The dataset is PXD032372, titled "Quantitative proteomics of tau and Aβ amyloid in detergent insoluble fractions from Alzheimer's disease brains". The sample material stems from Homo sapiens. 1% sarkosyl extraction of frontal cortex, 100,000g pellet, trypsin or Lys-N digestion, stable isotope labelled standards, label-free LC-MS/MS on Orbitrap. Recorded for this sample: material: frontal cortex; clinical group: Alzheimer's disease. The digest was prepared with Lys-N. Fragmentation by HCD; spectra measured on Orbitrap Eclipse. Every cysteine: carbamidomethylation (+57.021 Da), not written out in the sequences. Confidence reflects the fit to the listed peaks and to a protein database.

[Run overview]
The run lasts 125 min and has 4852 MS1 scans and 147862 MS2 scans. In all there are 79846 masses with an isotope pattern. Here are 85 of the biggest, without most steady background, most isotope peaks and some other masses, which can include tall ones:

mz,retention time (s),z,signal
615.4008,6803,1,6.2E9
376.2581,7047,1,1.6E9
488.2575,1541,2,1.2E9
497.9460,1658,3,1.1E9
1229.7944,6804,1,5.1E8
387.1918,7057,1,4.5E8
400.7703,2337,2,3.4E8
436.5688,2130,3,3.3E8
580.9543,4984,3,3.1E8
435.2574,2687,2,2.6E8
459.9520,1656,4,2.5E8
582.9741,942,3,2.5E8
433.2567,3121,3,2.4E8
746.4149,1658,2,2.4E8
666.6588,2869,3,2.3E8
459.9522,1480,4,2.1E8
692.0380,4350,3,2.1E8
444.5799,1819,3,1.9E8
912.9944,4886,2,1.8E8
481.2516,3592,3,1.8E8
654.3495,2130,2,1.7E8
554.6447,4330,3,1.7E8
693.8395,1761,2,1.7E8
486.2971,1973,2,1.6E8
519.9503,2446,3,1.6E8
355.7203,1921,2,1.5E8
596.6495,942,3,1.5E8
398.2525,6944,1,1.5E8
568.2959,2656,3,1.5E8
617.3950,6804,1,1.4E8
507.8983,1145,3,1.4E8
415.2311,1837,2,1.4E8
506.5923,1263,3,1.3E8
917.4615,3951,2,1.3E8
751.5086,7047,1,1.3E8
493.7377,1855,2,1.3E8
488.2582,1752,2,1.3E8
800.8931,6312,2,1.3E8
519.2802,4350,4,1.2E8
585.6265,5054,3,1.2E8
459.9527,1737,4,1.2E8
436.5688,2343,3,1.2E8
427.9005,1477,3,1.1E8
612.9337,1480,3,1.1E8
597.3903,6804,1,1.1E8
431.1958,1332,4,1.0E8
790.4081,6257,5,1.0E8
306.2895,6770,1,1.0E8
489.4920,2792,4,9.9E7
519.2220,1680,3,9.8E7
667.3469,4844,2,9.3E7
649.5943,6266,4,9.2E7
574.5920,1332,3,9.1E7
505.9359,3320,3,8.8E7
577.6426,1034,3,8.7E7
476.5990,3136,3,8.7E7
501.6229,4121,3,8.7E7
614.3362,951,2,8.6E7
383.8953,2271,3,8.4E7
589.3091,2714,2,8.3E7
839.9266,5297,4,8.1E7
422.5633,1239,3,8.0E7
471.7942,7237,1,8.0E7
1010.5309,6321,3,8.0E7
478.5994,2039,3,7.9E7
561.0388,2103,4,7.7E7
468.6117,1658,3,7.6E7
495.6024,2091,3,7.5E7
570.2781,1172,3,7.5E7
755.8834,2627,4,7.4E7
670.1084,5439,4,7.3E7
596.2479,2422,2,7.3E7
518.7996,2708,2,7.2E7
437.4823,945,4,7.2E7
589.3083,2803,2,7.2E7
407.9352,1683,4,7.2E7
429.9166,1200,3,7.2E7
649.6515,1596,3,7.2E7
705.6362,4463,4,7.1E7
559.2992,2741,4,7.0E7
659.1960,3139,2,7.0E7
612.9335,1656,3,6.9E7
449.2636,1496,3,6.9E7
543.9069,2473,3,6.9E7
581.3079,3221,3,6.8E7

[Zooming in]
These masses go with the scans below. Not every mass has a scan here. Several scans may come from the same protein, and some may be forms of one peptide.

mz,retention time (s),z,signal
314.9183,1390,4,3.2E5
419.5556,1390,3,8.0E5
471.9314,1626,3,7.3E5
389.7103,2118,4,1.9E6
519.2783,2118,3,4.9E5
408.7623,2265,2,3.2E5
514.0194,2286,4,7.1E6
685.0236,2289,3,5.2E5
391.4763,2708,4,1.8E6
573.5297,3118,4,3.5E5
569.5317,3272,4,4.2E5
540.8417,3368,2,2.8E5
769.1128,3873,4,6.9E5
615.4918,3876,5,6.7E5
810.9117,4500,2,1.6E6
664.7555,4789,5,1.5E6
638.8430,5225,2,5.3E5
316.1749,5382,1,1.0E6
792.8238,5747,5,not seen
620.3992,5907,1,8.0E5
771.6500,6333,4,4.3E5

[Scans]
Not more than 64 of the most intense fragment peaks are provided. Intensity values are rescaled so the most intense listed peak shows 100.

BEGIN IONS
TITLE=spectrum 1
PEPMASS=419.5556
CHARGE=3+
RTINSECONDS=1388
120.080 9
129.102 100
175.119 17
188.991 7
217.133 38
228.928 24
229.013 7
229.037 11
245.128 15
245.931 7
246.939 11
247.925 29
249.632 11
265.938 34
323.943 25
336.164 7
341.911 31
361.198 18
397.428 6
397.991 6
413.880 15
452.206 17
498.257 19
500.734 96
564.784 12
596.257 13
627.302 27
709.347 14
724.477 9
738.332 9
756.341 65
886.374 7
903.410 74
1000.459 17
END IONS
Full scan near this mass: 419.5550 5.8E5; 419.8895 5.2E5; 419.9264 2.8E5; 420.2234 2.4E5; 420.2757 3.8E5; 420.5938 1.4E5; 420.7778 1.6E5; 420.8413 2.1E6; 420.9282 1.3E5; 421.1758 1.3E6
Putative peptide: KKPFEEHWR
Match probability: 99%
What each peak is:
120.08: immonium F
129.10: b2^2
175.12: y1
217.13: internal PF-CO
245.13: internal PF
249.63: y3^2
361.20: y2
413.88: precursor-NH3^3
452.21: y6^2
498.26: y3
500.73: y7^2
564.78: y8^2
627.30: y4
738.33: y5-H2O
756.34: y5
903.41: y6
1000.46: y7

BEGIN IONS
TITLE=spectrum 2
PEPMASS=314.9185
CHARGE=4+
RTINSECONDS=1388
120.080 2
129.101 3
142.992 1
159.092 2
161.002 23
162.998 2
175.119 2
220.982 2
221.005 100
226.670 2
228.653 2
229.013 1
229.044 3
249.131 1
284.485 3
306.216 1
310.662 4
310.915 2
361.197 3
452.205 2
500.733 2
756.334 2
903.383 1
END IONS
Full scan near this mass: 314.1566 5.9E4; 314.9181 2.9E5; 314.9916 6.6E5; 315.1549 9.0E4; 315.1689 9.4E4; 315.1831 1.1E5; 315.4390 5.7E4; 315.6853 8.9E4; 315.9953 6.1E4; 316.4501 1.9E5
Same neutral mass as scan 1, at another charge and at about the same time. Recurring here: that scan's b2^2, y1, y2, y5, y6^2 and y7^2.
Putative peptide: KKPFEEHWR
Match probability: 90%
What each peak is:
120.08: immonium F
129.10: b2^2
159.09: immonium W
175.12: y1
310.66: precursor-NH3^4
310.92: precursor-NH3^4 isotope
361.20: y2
452.21: y6^2
500.73: y7^2
756.33: y5

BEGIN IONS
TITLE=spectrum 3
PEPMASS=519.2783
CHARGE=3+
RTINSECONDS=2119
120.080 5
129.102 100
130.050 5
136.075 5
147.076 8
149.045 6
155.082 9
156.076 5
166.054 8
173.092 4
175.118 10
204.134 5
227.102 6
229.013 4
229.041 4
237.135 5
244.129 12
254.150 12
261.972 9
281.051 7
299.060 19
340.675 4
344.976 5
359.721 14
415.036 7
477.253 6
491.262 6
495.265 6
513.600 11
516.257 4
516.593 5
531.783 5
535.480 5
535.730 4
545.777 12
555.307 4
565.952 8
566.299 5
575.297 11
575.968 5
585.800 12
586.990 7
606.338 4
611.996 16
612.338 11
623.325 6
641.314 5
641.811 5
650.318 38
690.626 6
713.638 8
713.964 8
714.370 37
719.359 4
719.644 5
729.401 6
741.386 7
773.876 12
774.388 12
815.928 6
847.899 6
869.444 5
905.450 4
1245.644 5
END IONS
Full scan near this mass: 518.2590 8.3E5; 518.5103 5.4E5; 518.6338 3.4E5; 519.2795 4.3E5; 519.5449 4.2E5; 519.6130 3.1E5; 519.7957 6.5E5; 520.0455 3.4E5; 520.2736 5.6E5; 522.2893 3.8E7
Putative peptide: KKEFTLEFSRDR
Match probability: 90%
What each peak is:
120.08: immonium F
129.10: b2^2
175.12: y1
340.68: y5^2
513.60: precursor-NH3^3
516.26: y4-NH3
585.80: y9^2
641.31: y10-H2O^2
641.81: y10-NH3^2
650.32: y10^2
714.37: y11^2
905.45: y7-NH3

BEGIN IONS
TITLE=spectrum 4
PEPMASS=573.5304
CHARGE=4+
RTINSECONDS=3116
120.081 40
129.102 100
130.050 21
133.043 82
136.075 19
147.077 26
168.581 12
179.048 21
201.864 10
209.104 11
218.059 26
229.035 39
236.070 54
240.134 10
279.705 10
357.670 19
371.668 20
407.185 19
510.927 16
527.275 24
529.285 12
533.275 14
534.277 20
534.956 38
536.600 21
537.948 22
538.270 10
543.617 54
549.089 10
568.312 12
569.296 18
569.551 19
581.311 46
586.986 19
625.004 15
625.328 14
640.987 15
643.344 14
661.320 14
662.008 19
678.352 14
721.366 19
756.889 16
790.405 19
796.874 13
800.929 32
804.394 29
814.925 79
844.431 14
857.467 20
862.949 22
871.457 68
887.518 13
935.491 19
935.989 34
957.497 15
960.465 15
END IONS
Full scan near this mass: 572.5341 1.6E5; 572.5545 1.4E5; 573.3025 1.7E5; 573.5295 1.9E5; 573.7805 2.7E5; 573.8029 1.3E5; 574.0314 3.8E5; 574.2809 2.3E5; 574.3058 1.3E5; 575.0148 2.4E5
Putative peptide: KSM[Oxidation]QNHAAVFRVGSVLQEGCG
Match probability: 90%
What each peak is:
120.08: immonium F
133.04: immonium C(cam)
218.06: y2-H2O
236.07: y2
371.67: b6^2
407.19: b7^2
543.62: b15^3
581.31: b16^3
814.93: b15^2
862.95: b16-NH3^2
871.46: b16^2
935.49: b17^2
935.99: b17^2 isotope

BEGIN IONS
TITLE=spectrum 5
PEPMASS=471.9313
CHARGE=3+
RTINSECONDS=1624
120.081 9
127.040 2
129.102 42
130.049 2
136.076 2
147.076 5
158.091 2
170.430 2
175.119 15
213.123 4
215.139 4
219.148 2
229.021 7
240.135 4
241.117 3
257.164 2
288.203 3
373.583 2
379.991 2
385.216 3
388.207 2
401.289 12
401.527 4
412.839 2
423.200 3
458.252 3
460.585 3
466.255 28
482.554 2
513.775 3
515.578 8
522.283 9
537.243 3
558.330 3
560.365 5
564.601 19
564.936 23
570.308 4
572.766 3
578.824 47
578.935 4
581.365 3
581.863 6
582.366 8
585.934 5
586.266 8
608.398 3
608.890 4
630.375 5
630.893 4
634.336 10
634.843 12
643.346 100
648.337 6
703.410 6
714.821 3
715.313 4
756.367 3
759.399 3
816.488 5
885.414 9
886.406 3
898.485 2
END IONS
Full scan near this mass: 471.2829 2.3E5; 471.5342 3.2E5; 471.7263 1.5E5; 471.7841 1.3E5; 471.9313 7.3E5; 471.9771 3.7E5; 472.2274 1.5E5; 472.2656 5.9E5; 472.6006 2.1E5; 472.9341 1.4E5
Putative peptide: KELQRENDLLR
Match probability: 99%
What each peak is:
158.09: y1-NH3
175.12: y1
240.14: b2-H2O
241.12: b2-NH3
288.20: y2
401.29: y3
458.25: y7^2
466.26: precursor-NH3^3
513.78: y8-NH3^2
522.28: y8^2
570.31: y9-NH3^2
578.82: y9^2
634.34: y10-H2O^2
634.84: y10-H2O^2 isotope
643.35: y10^2
759.40: y6

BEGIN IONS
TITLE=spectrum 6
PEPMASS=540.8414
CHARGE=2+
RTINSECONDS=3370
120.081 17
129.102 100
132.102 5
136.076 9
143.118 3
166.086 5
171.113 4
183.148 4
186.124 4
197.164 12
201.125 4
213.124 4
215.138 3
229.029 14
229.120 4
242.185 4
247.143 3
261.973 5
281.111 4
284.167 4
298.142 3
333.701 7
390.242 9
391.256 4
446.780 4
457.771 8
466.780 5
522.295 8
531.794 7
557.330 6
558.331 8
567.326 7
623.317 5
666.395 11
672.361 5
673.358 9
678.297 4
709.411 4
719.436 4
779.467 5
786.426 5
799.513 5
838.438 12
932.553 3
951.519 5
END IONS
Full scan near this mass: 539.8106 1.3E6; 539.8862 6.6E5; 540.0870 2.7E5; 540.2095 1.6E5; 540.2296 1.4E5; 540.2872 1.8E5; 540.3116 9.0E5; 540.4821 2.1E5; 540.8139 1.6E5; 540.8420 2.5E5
Putative peptide: KTISHVIIGL
Match probability: 98%
What each peak is:
132.10: y1
171.11: y2-H2O
213.12: b2-NH3
284.17: b5^2
333.70: b6^2
390.24: b7^2
446.78: b8^2
466.78: b9-NH3^2
567.33: b5
666.40: b6
932.55: b9-NH3

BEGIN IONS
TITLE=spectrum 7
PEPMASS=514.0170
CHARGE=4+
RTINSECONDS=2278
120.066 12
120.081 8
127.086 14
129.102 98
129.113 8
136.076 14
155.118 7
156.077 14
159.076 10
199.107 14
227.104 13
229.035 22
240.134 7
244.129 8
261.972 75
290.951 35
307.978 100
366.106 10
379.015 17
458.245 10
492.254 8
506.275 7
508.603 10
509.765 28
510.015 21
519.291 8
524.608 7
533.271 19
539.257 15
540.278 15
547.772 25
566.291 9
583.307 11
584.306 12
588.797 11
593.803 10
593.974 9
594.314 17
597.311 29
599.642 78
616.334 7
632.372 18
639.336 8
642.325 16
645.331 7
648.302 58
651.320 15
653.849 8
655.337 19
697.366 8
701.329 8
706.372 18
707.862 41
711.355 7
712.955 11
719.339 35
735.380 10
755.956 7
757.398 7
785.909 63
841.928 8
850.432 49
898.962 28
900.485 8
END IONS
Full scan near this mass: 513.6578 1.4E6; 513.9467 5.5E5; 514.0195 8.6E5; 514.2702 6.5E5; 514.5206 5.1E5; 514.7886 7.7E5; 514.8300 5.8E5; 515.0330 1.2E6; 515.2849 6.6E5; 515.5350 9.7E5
Putative peptide: KGAPEGVIDRCTHIRVGST
Match probability: 90%
What each peak is:
120.07: y1
120.08: b3-H2O^2
129.11: immonium R
240.13: b3-NH3
244.13: internal VGS
509.77: precursor-NH3^4
510.02: precursor-NH3^4 isotope
519.29: y5
540.28: b6
593.80: y10^2
597.31: b16^3
599.64: y16^3
616.33: b17^3
632.37: y6
639.34: b7
642.33: y18^3
645.33: b18^3
651.32: y11^2
707.86: y12^2
711.36: b13^2
757.40: y13^2
785.91: y14^2
841.93: y15-NH3^2
850.43: y15^2
898.96: y16^2

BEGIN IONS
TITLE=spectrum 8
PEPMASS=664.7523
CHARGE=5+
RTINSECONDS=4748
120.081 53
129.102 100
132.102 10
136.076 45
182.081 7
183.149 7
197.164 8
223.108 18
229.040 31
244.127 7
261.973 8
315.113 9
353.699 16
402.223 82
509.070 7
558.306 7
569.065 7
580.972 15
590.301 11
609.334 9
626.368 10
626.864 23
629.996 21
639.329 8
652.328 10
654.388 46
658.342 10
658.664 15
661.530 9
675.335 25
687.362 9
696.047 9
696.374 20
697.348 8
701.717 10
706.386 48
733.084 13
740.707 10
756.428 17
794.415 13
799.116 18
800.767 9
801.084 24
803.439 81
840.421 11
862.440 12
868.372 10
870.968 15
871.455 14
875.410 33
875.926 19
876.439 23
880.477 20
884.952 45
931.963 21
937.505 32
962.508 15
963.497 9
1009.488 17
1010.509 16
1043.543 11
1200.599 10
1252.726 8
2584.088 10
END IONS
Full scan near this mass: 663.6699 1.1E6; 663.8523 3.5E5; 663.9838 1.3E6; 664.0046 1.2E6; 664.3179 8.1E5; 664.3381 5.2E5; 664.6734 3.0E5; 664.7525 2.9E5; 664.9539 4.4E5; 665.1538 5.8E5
Putative peptide: KVTLEYRPVIDKTLNEADCATVPPAIRSY
Match probability: 60%
What each peak is:
136.08: immonium Y
182.08: y1
353.70: y6^2
402.22: y7^2
609.33: y5
696.05: b18^3
706.39: y6
803.44: y7

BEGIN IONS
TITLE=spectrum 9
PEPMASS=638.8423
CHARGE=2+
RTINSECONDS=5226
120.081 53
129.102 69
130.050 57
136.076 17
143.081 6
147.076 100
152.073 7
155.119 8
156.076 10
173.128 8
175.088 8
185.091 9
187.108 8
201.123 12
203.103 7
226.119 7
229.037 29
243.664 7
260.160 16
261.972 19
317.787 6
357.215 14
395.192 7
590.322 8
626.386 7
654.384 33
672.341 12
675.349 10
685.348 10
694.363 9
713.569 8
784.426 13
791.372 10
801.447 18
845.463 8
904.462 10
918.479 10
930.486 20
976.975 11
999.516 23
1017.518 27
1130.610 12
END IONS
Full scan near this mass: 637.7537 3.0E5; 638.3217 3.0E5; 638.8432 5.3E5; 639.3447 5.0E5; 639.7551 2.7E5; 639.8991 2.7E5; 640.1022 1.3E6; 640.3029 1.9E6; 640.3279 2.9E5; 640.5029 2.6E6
Putative peptide: KLDPSIFESLQ
Match probability: 99%
What each peak is:
120.08: immonium F
130.05: y1-NH3
147.08: y1
173.13: internal SI-CO
185.09: internal PS
201.12: internal SI
260.16: y2
357.22: b3
626.39: a6
654.38: b6
784.43: b7-NH3
801.45: b7
930.49: b8
999.52: b9-H2O
1017.52: b9
1130.61: b10

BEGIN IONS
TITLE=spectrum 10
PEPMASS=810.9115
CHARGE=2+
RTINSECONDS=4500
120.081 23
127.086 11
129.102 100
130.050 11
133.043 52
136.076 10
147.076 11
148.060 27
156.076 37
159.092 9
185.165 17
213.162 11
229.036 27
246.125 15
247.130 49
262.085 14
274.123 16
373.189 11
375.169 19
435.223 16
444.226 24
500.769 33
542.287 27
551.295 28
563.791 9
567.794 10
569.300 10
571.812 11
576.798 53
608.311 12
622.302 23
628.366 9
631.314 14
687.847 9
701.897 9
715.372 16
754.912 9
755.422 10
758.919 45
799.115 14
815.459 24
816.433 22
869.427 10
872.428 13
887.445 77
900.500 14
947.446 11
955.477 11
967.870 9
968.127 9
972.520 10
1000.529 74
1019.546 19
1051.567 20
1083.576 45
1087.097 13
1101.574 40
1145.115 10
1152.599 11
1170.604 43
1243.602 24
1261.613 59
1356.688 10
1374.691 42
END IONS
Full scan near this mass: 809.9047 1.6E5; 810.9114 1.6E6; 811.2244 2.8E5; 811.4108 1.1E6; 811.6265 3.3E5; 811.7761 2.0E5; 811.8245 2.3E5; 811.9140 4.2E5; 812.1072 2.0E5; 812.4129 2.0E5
Putative peptide: KVGEATETALTCLVE
Match probability: 99%
What each peak is:
130.05: y1-H2O
133.04: immonium C(cam)
148.06: y1
246.13: internal CL-CO
247.13: y2
262.09: internal TC
274.12: internal CL
373.19: internal CLV
375.17: internal LTC
435.22: b9-H2O^2
444.23: b9^2
500.77: b10^2
542.29: b11-H2O^2
551.30: b11^2
569.30: b6-NH3
622.30: b12-H2O^2
631.31: b12^2
687.85: b13^2
715.37: b7
869.43: b9-H2O
887.45: b9
1000.53: b10
1083.58: b11-H2O
1101.57: b11
1243.60: b12-H2O
1261.61: b12
1356.69: b13-H2O
1374.69: b13

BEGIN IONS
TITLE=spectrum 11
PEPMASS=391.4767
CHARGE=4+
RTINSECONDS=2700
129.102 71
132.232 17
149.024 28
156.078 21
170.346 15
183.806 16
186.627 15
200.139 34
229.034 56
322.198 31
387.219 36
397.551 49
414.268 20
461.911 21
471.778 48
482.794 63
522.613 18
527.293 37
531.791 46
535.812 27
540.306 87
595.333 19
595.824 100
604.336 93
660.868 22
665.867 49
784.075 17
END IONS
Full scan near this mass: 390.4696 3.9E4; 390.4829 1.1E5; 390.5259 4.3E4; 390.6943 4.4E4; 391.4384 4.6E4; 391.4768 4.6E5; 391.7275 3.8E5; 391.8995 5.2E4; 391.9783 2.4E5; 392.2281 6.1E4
Putative peptide: KNLQDLVRGIRNH
Match probability: 90%
What each peak is:
156.08: y1
322.20: y8^3
387.22: precursor-NH3^4
482.79: y8^2
531.79: y9-NH3^2
540.31: y9^2
595.33: y10-H2O^2
595.82: y10-NH3^2
604.34: y10^2

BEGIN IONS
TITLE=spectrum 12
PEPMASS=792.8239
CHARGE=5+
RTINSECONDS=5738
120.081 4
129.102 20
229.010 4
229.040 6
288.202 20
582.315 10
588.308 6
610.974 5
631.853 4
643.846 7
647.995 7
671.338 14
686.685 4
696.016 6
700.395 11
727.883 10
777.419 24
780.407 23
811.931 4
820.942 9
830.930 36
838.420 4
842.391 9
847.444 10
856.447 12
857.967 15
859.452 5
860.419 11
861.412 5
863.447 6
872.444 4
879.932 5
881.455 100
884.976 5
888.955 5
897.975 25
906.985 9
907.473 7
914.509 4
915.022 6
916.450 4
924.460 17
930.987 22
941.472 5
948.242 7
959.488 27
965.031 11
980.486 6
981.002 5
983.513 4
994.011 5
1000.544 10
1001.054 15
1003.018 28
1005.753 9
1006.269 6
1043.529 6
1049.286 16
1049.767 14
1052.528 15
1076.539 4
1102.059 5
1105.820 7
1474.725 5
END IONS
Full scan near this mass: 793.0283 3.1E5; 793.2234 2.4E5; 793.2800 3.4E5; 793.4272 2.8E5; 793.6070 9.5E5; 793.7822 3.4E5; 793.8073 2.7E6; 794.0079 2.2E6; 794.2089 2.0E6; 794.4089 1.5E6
Putative peptide: KDRVKSLQTDSSNTDTALATLEEALSEKERIIERL
Match probability: 60%
What each peak is:
288.20: y2
838.42: b15^2
857.97: y14^2
879.93: b16-H2O^2
888.96: b16^2
914.51: y15^2
924.46: b17^2
965.03: y16^2
981.00: b18^2
1000.54: y17^2
1001.05: y17^2 isotope

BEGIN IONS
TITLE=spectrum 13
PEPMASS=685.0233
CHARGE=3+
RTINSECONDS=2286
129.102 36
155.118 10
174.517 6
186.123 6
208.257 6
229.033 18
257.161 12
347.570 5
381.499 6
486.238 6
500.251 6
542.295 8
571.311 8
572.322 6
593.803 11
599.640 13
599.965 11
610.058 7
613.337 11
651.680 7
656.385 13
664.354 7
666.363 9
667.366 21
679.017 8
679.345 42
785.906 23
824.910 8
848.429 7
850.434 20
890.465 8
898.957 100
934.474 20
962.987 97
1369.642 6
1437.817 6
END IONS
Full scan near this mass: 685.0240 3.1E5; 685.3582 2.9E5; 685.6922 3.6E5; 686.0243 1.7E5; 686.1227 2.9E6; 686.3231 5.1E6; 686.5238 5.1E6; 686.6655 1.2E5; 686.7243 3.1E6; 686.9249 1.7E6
Same neutral mass as scan 7, at another charge and at about the same time. The peaks in common include that scan's y10^2, y14^2, y15^2, y16^2 and y16^3.
Putative peptide: KGAPEGVIDRCTHIRVGST
Match probability: 90%
What each peak is:
186.12: b2
257.16: b3
593.80: y10^2
599.64: y16^3
679.02: precursor-H2O^3
679.35: precursor-NH3^3
785.91: y14^2
850.43: y15^2
898.96: y16^2
934.47: y17^2
962.99: y18^2

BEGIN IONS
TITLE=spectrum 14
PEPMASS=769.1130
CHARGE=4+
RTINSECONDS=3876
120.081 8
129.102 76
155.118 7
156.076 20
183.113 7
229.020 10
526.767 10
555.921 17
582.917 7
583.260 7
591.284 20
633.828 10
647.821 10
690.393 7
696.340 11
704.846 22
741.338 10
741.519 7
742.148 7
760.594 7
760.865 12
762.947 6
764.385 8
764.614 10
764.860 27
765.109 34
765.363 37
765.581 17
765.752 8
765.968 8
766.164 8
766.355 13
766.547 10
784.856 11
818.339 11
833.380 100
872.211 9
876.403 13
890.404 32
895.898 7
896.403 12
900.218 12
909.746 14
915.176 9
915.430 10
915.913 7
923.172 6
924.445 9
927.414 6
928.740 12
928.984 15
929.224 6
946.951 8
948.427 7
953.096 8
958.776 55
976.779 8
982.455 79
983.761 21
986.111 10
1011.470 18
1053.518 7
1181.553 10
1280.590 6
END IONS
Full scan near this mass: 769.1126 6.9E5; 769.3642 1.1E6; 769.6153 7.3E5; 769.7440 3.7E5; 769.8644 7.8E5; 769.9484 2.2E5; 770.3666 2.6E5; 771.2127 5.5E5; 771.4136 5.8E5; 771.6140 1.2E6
Putative peptide: KAFTGREFDELNPSAQRDACLNARCF
Match probability: 90%
What each peak is:
120.08: immonium F
183.11: b2-NH3
526.77: b9^2
555.92: y14^3
591.28: b10^2
647.82: b11^2
696.34: b12-NH3^2
704.85: b12^2
741.34: y12^2
764.61: precursor-H2O^4
764.86: precursor-NH3^4
765.11: precursor-NH3^4 isotope
765.36: b20^3
784.86: y13^2
833.38: y14^2
890.40: y15^2
909.75: y23^3
946.95: y16^2
958.78: y24^3
982.46: y25^3
1011.47: y8
1181.55: b10

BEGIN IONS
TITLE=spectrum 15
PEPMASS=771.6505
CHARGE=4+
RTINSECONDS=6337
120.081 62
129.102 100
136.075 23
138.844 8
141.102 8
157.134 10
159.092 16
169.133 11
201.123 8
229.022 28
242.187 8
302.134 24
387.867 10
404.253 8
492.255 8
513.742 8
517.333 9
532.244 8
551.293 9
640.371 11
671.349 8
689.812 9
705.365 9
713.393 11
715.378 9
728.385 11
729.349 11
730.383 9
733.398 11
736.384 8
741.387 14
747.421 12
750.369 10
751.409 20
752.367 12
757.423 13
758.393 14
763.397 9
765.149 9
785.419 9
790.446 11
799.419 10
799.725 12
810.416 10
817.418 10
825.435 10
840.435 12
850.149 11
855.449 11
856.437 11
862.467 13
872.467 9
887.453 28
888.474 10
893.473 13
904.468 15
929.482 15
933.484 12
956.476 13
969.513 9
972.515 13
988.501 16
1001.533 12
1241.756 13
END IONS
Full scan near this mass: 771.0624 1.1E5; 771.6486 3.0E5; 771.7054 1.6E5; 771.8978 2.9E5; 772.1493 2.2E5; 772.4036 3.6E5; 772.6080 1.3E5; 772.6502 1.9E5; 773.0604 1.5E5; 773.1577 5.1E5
Relative to scan 10, this peptide measures about 1462.76 Da heavier. Recurring here: scan 10's b7, b9 and b11^2.
Putative peptide: KVGEATETALTCLVEKMNVFDTELKGLS
Match probability: 90%
What each peak is:
120.08: immonium F
201.12: y2-H2O
302.13: internal EAT
404.25: y4
492.26: b10-NH3^2
517.33: y5
551.29: b11^2
715.38: b7
728.39: b14-H2O^2
741.39: y13^2
747.42: y7
855.45: y15^2
856.44: b23^3
862.47: y8
887.45: b9
988.50: b18^2

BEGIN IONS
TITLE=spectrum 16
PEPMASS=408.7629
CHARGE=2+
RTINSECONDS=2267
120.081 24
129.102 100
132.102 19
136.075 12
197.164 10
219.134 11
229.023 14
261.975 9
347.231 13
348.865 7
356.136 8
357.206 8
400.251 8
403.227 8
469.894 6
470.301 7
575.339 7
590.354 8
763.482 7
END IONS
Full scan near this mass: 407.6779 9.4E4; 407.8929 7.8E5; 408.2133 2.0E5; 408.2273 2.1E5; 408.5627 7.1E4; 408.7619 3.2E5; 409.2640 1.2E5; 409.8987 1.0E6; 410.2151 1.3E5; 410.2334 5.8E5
Putative peptide: KEVLKSL
Match probability: 50%
Runners-up: KLLDKSL 10%; KIDIKSI 10%
Different peptides fit this precursor.
What each peak is (top candidate):
132.10: y1
219.13: y2
347.23: y3
357.21: b3
400.25: precursor-NH3^2
470.30: b4

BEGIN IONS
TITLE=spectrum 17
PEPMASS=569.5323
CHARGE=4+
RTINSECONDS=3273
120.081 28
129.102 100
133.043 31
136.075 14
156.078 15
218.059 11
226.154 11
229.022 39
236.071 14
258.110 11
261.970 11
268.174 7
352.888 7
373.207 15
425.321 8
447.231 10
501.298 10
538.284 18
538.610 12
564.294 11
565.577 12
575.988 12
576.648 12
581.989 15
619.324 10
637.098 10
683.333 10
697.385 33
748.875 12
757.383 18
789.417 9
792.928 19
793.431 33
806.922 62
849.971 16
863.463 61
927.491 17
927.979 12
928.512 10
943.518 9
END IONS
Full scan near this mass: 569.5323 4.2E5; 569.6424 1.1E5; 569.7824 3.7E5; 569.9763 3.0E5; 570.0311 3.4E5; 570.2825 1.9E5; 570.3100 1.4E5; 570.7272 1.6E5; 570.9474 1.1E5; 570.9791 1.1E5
Compared with scan 4, the neutral mass is about 15.99 Da lighter. Shared peaks include scan 4's y2. Moved by the same mass, divided by the ion's charge: scan 4's b15^2 to 806.92, b15^3 to 538.28, b16^2 to 863.46, b16^3 to 575.99, b17^2 to 927.49.
Putative peptide: KSMQNHAAVFRVGSVLQEGCG
Match probability: 90%
What each peak is:
120.08: immonium F
133.04: immonium C(cam)
218.06: y2-H2O
236.07: y2
538.28: b15^3
575.99: b16^3
748.88: b14-NH3^2
757.38: b14^2
806.92: b15^2
863.46: b16^2
927.49: b17^2

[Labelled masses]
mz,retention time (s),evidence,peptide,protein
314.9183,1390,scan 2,KKPFEEHWR,SDHA
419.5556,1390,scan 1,KKPFEEHWR,SDHA
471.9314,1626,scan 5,KELQRENDLLR,ERC2
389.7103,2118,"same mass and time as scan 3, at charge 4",KKEFTLEFSRDR,ATP2A2 (or a close relative)
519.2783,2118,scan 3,KKEFTLEFSRDR,ATP2A2 (or a close relative)
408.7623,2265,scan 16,KEVLKSL (only a guess),-
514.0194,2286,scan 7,KGAPEGVIDRCTHIRVGST,ATP2A2
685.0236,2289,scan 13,KGAPEGVIDRCTHIRVGST,ATP2A2
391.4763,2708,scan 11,KNLQDLVRGIRNH,AP3D1
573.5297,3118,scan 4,KSM[Oxidation]QNHAAVFRVGSVLQEGCG,SDHA
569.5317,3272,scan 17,KSMQNHAAVFRVGSVLQEGCG,SDHA
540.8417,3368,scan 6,KTISHVIIGL,RUVBL1
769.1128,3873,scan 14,KAFTGREFDELNPSAQRDACLNARCF,ATP2A2
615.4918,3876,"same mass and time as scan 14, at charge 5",KAFTGREFDELNPSAQRDACLNARCF,ATP2A2
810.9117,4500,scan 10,KVGEATETALTCLVE,ATP2A2 (or a close relative)
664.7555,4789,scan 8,KVTLEYRPVIDKTLNEADCATVPPAIRSY (uncertain),"SDHA, if the peptide is right"
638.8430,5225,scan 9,KLDPSIFESLQ,RUVBL1
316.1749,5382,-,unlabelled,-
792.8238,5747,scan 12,KDRVKSLQTDSSNTDTALATLEEALSEKERIIERL (uncertain),"ERC2, if the peptide is right"
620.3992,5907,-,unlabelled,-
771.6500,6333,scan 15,KVGEATETALTCLVEKMNVFDTELKGLS,ATP2A2

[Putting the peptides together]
- Scans 1, 2, 4 and 17: 2 peptides of Succinate dehydrogenase [ubiquinone] flavoprotein subunit, mitochondrial (SDHA, P31040). These scans cover residues 517-537 and 615-623 of its 664 residues. Scan 8 may belong here too.
- Scans 3, 7, 10, 13, 14 and 15: 5 peptides of Sarcoplasmic/endoplasmic reticulum calcium ATPase 2 (ATP2A2, P16615). These scans cover residues 436-463, 480-491, 514-532 and 650-675 of its 1042 residues. 2 of the peptides could also come from a close relative.
- Scans 6 and 9: 2 peptides of RuvB-like 1 (RUVBL1, Q9Y265). These scans cover residues 152-161 and 171-181 of its 456 residues.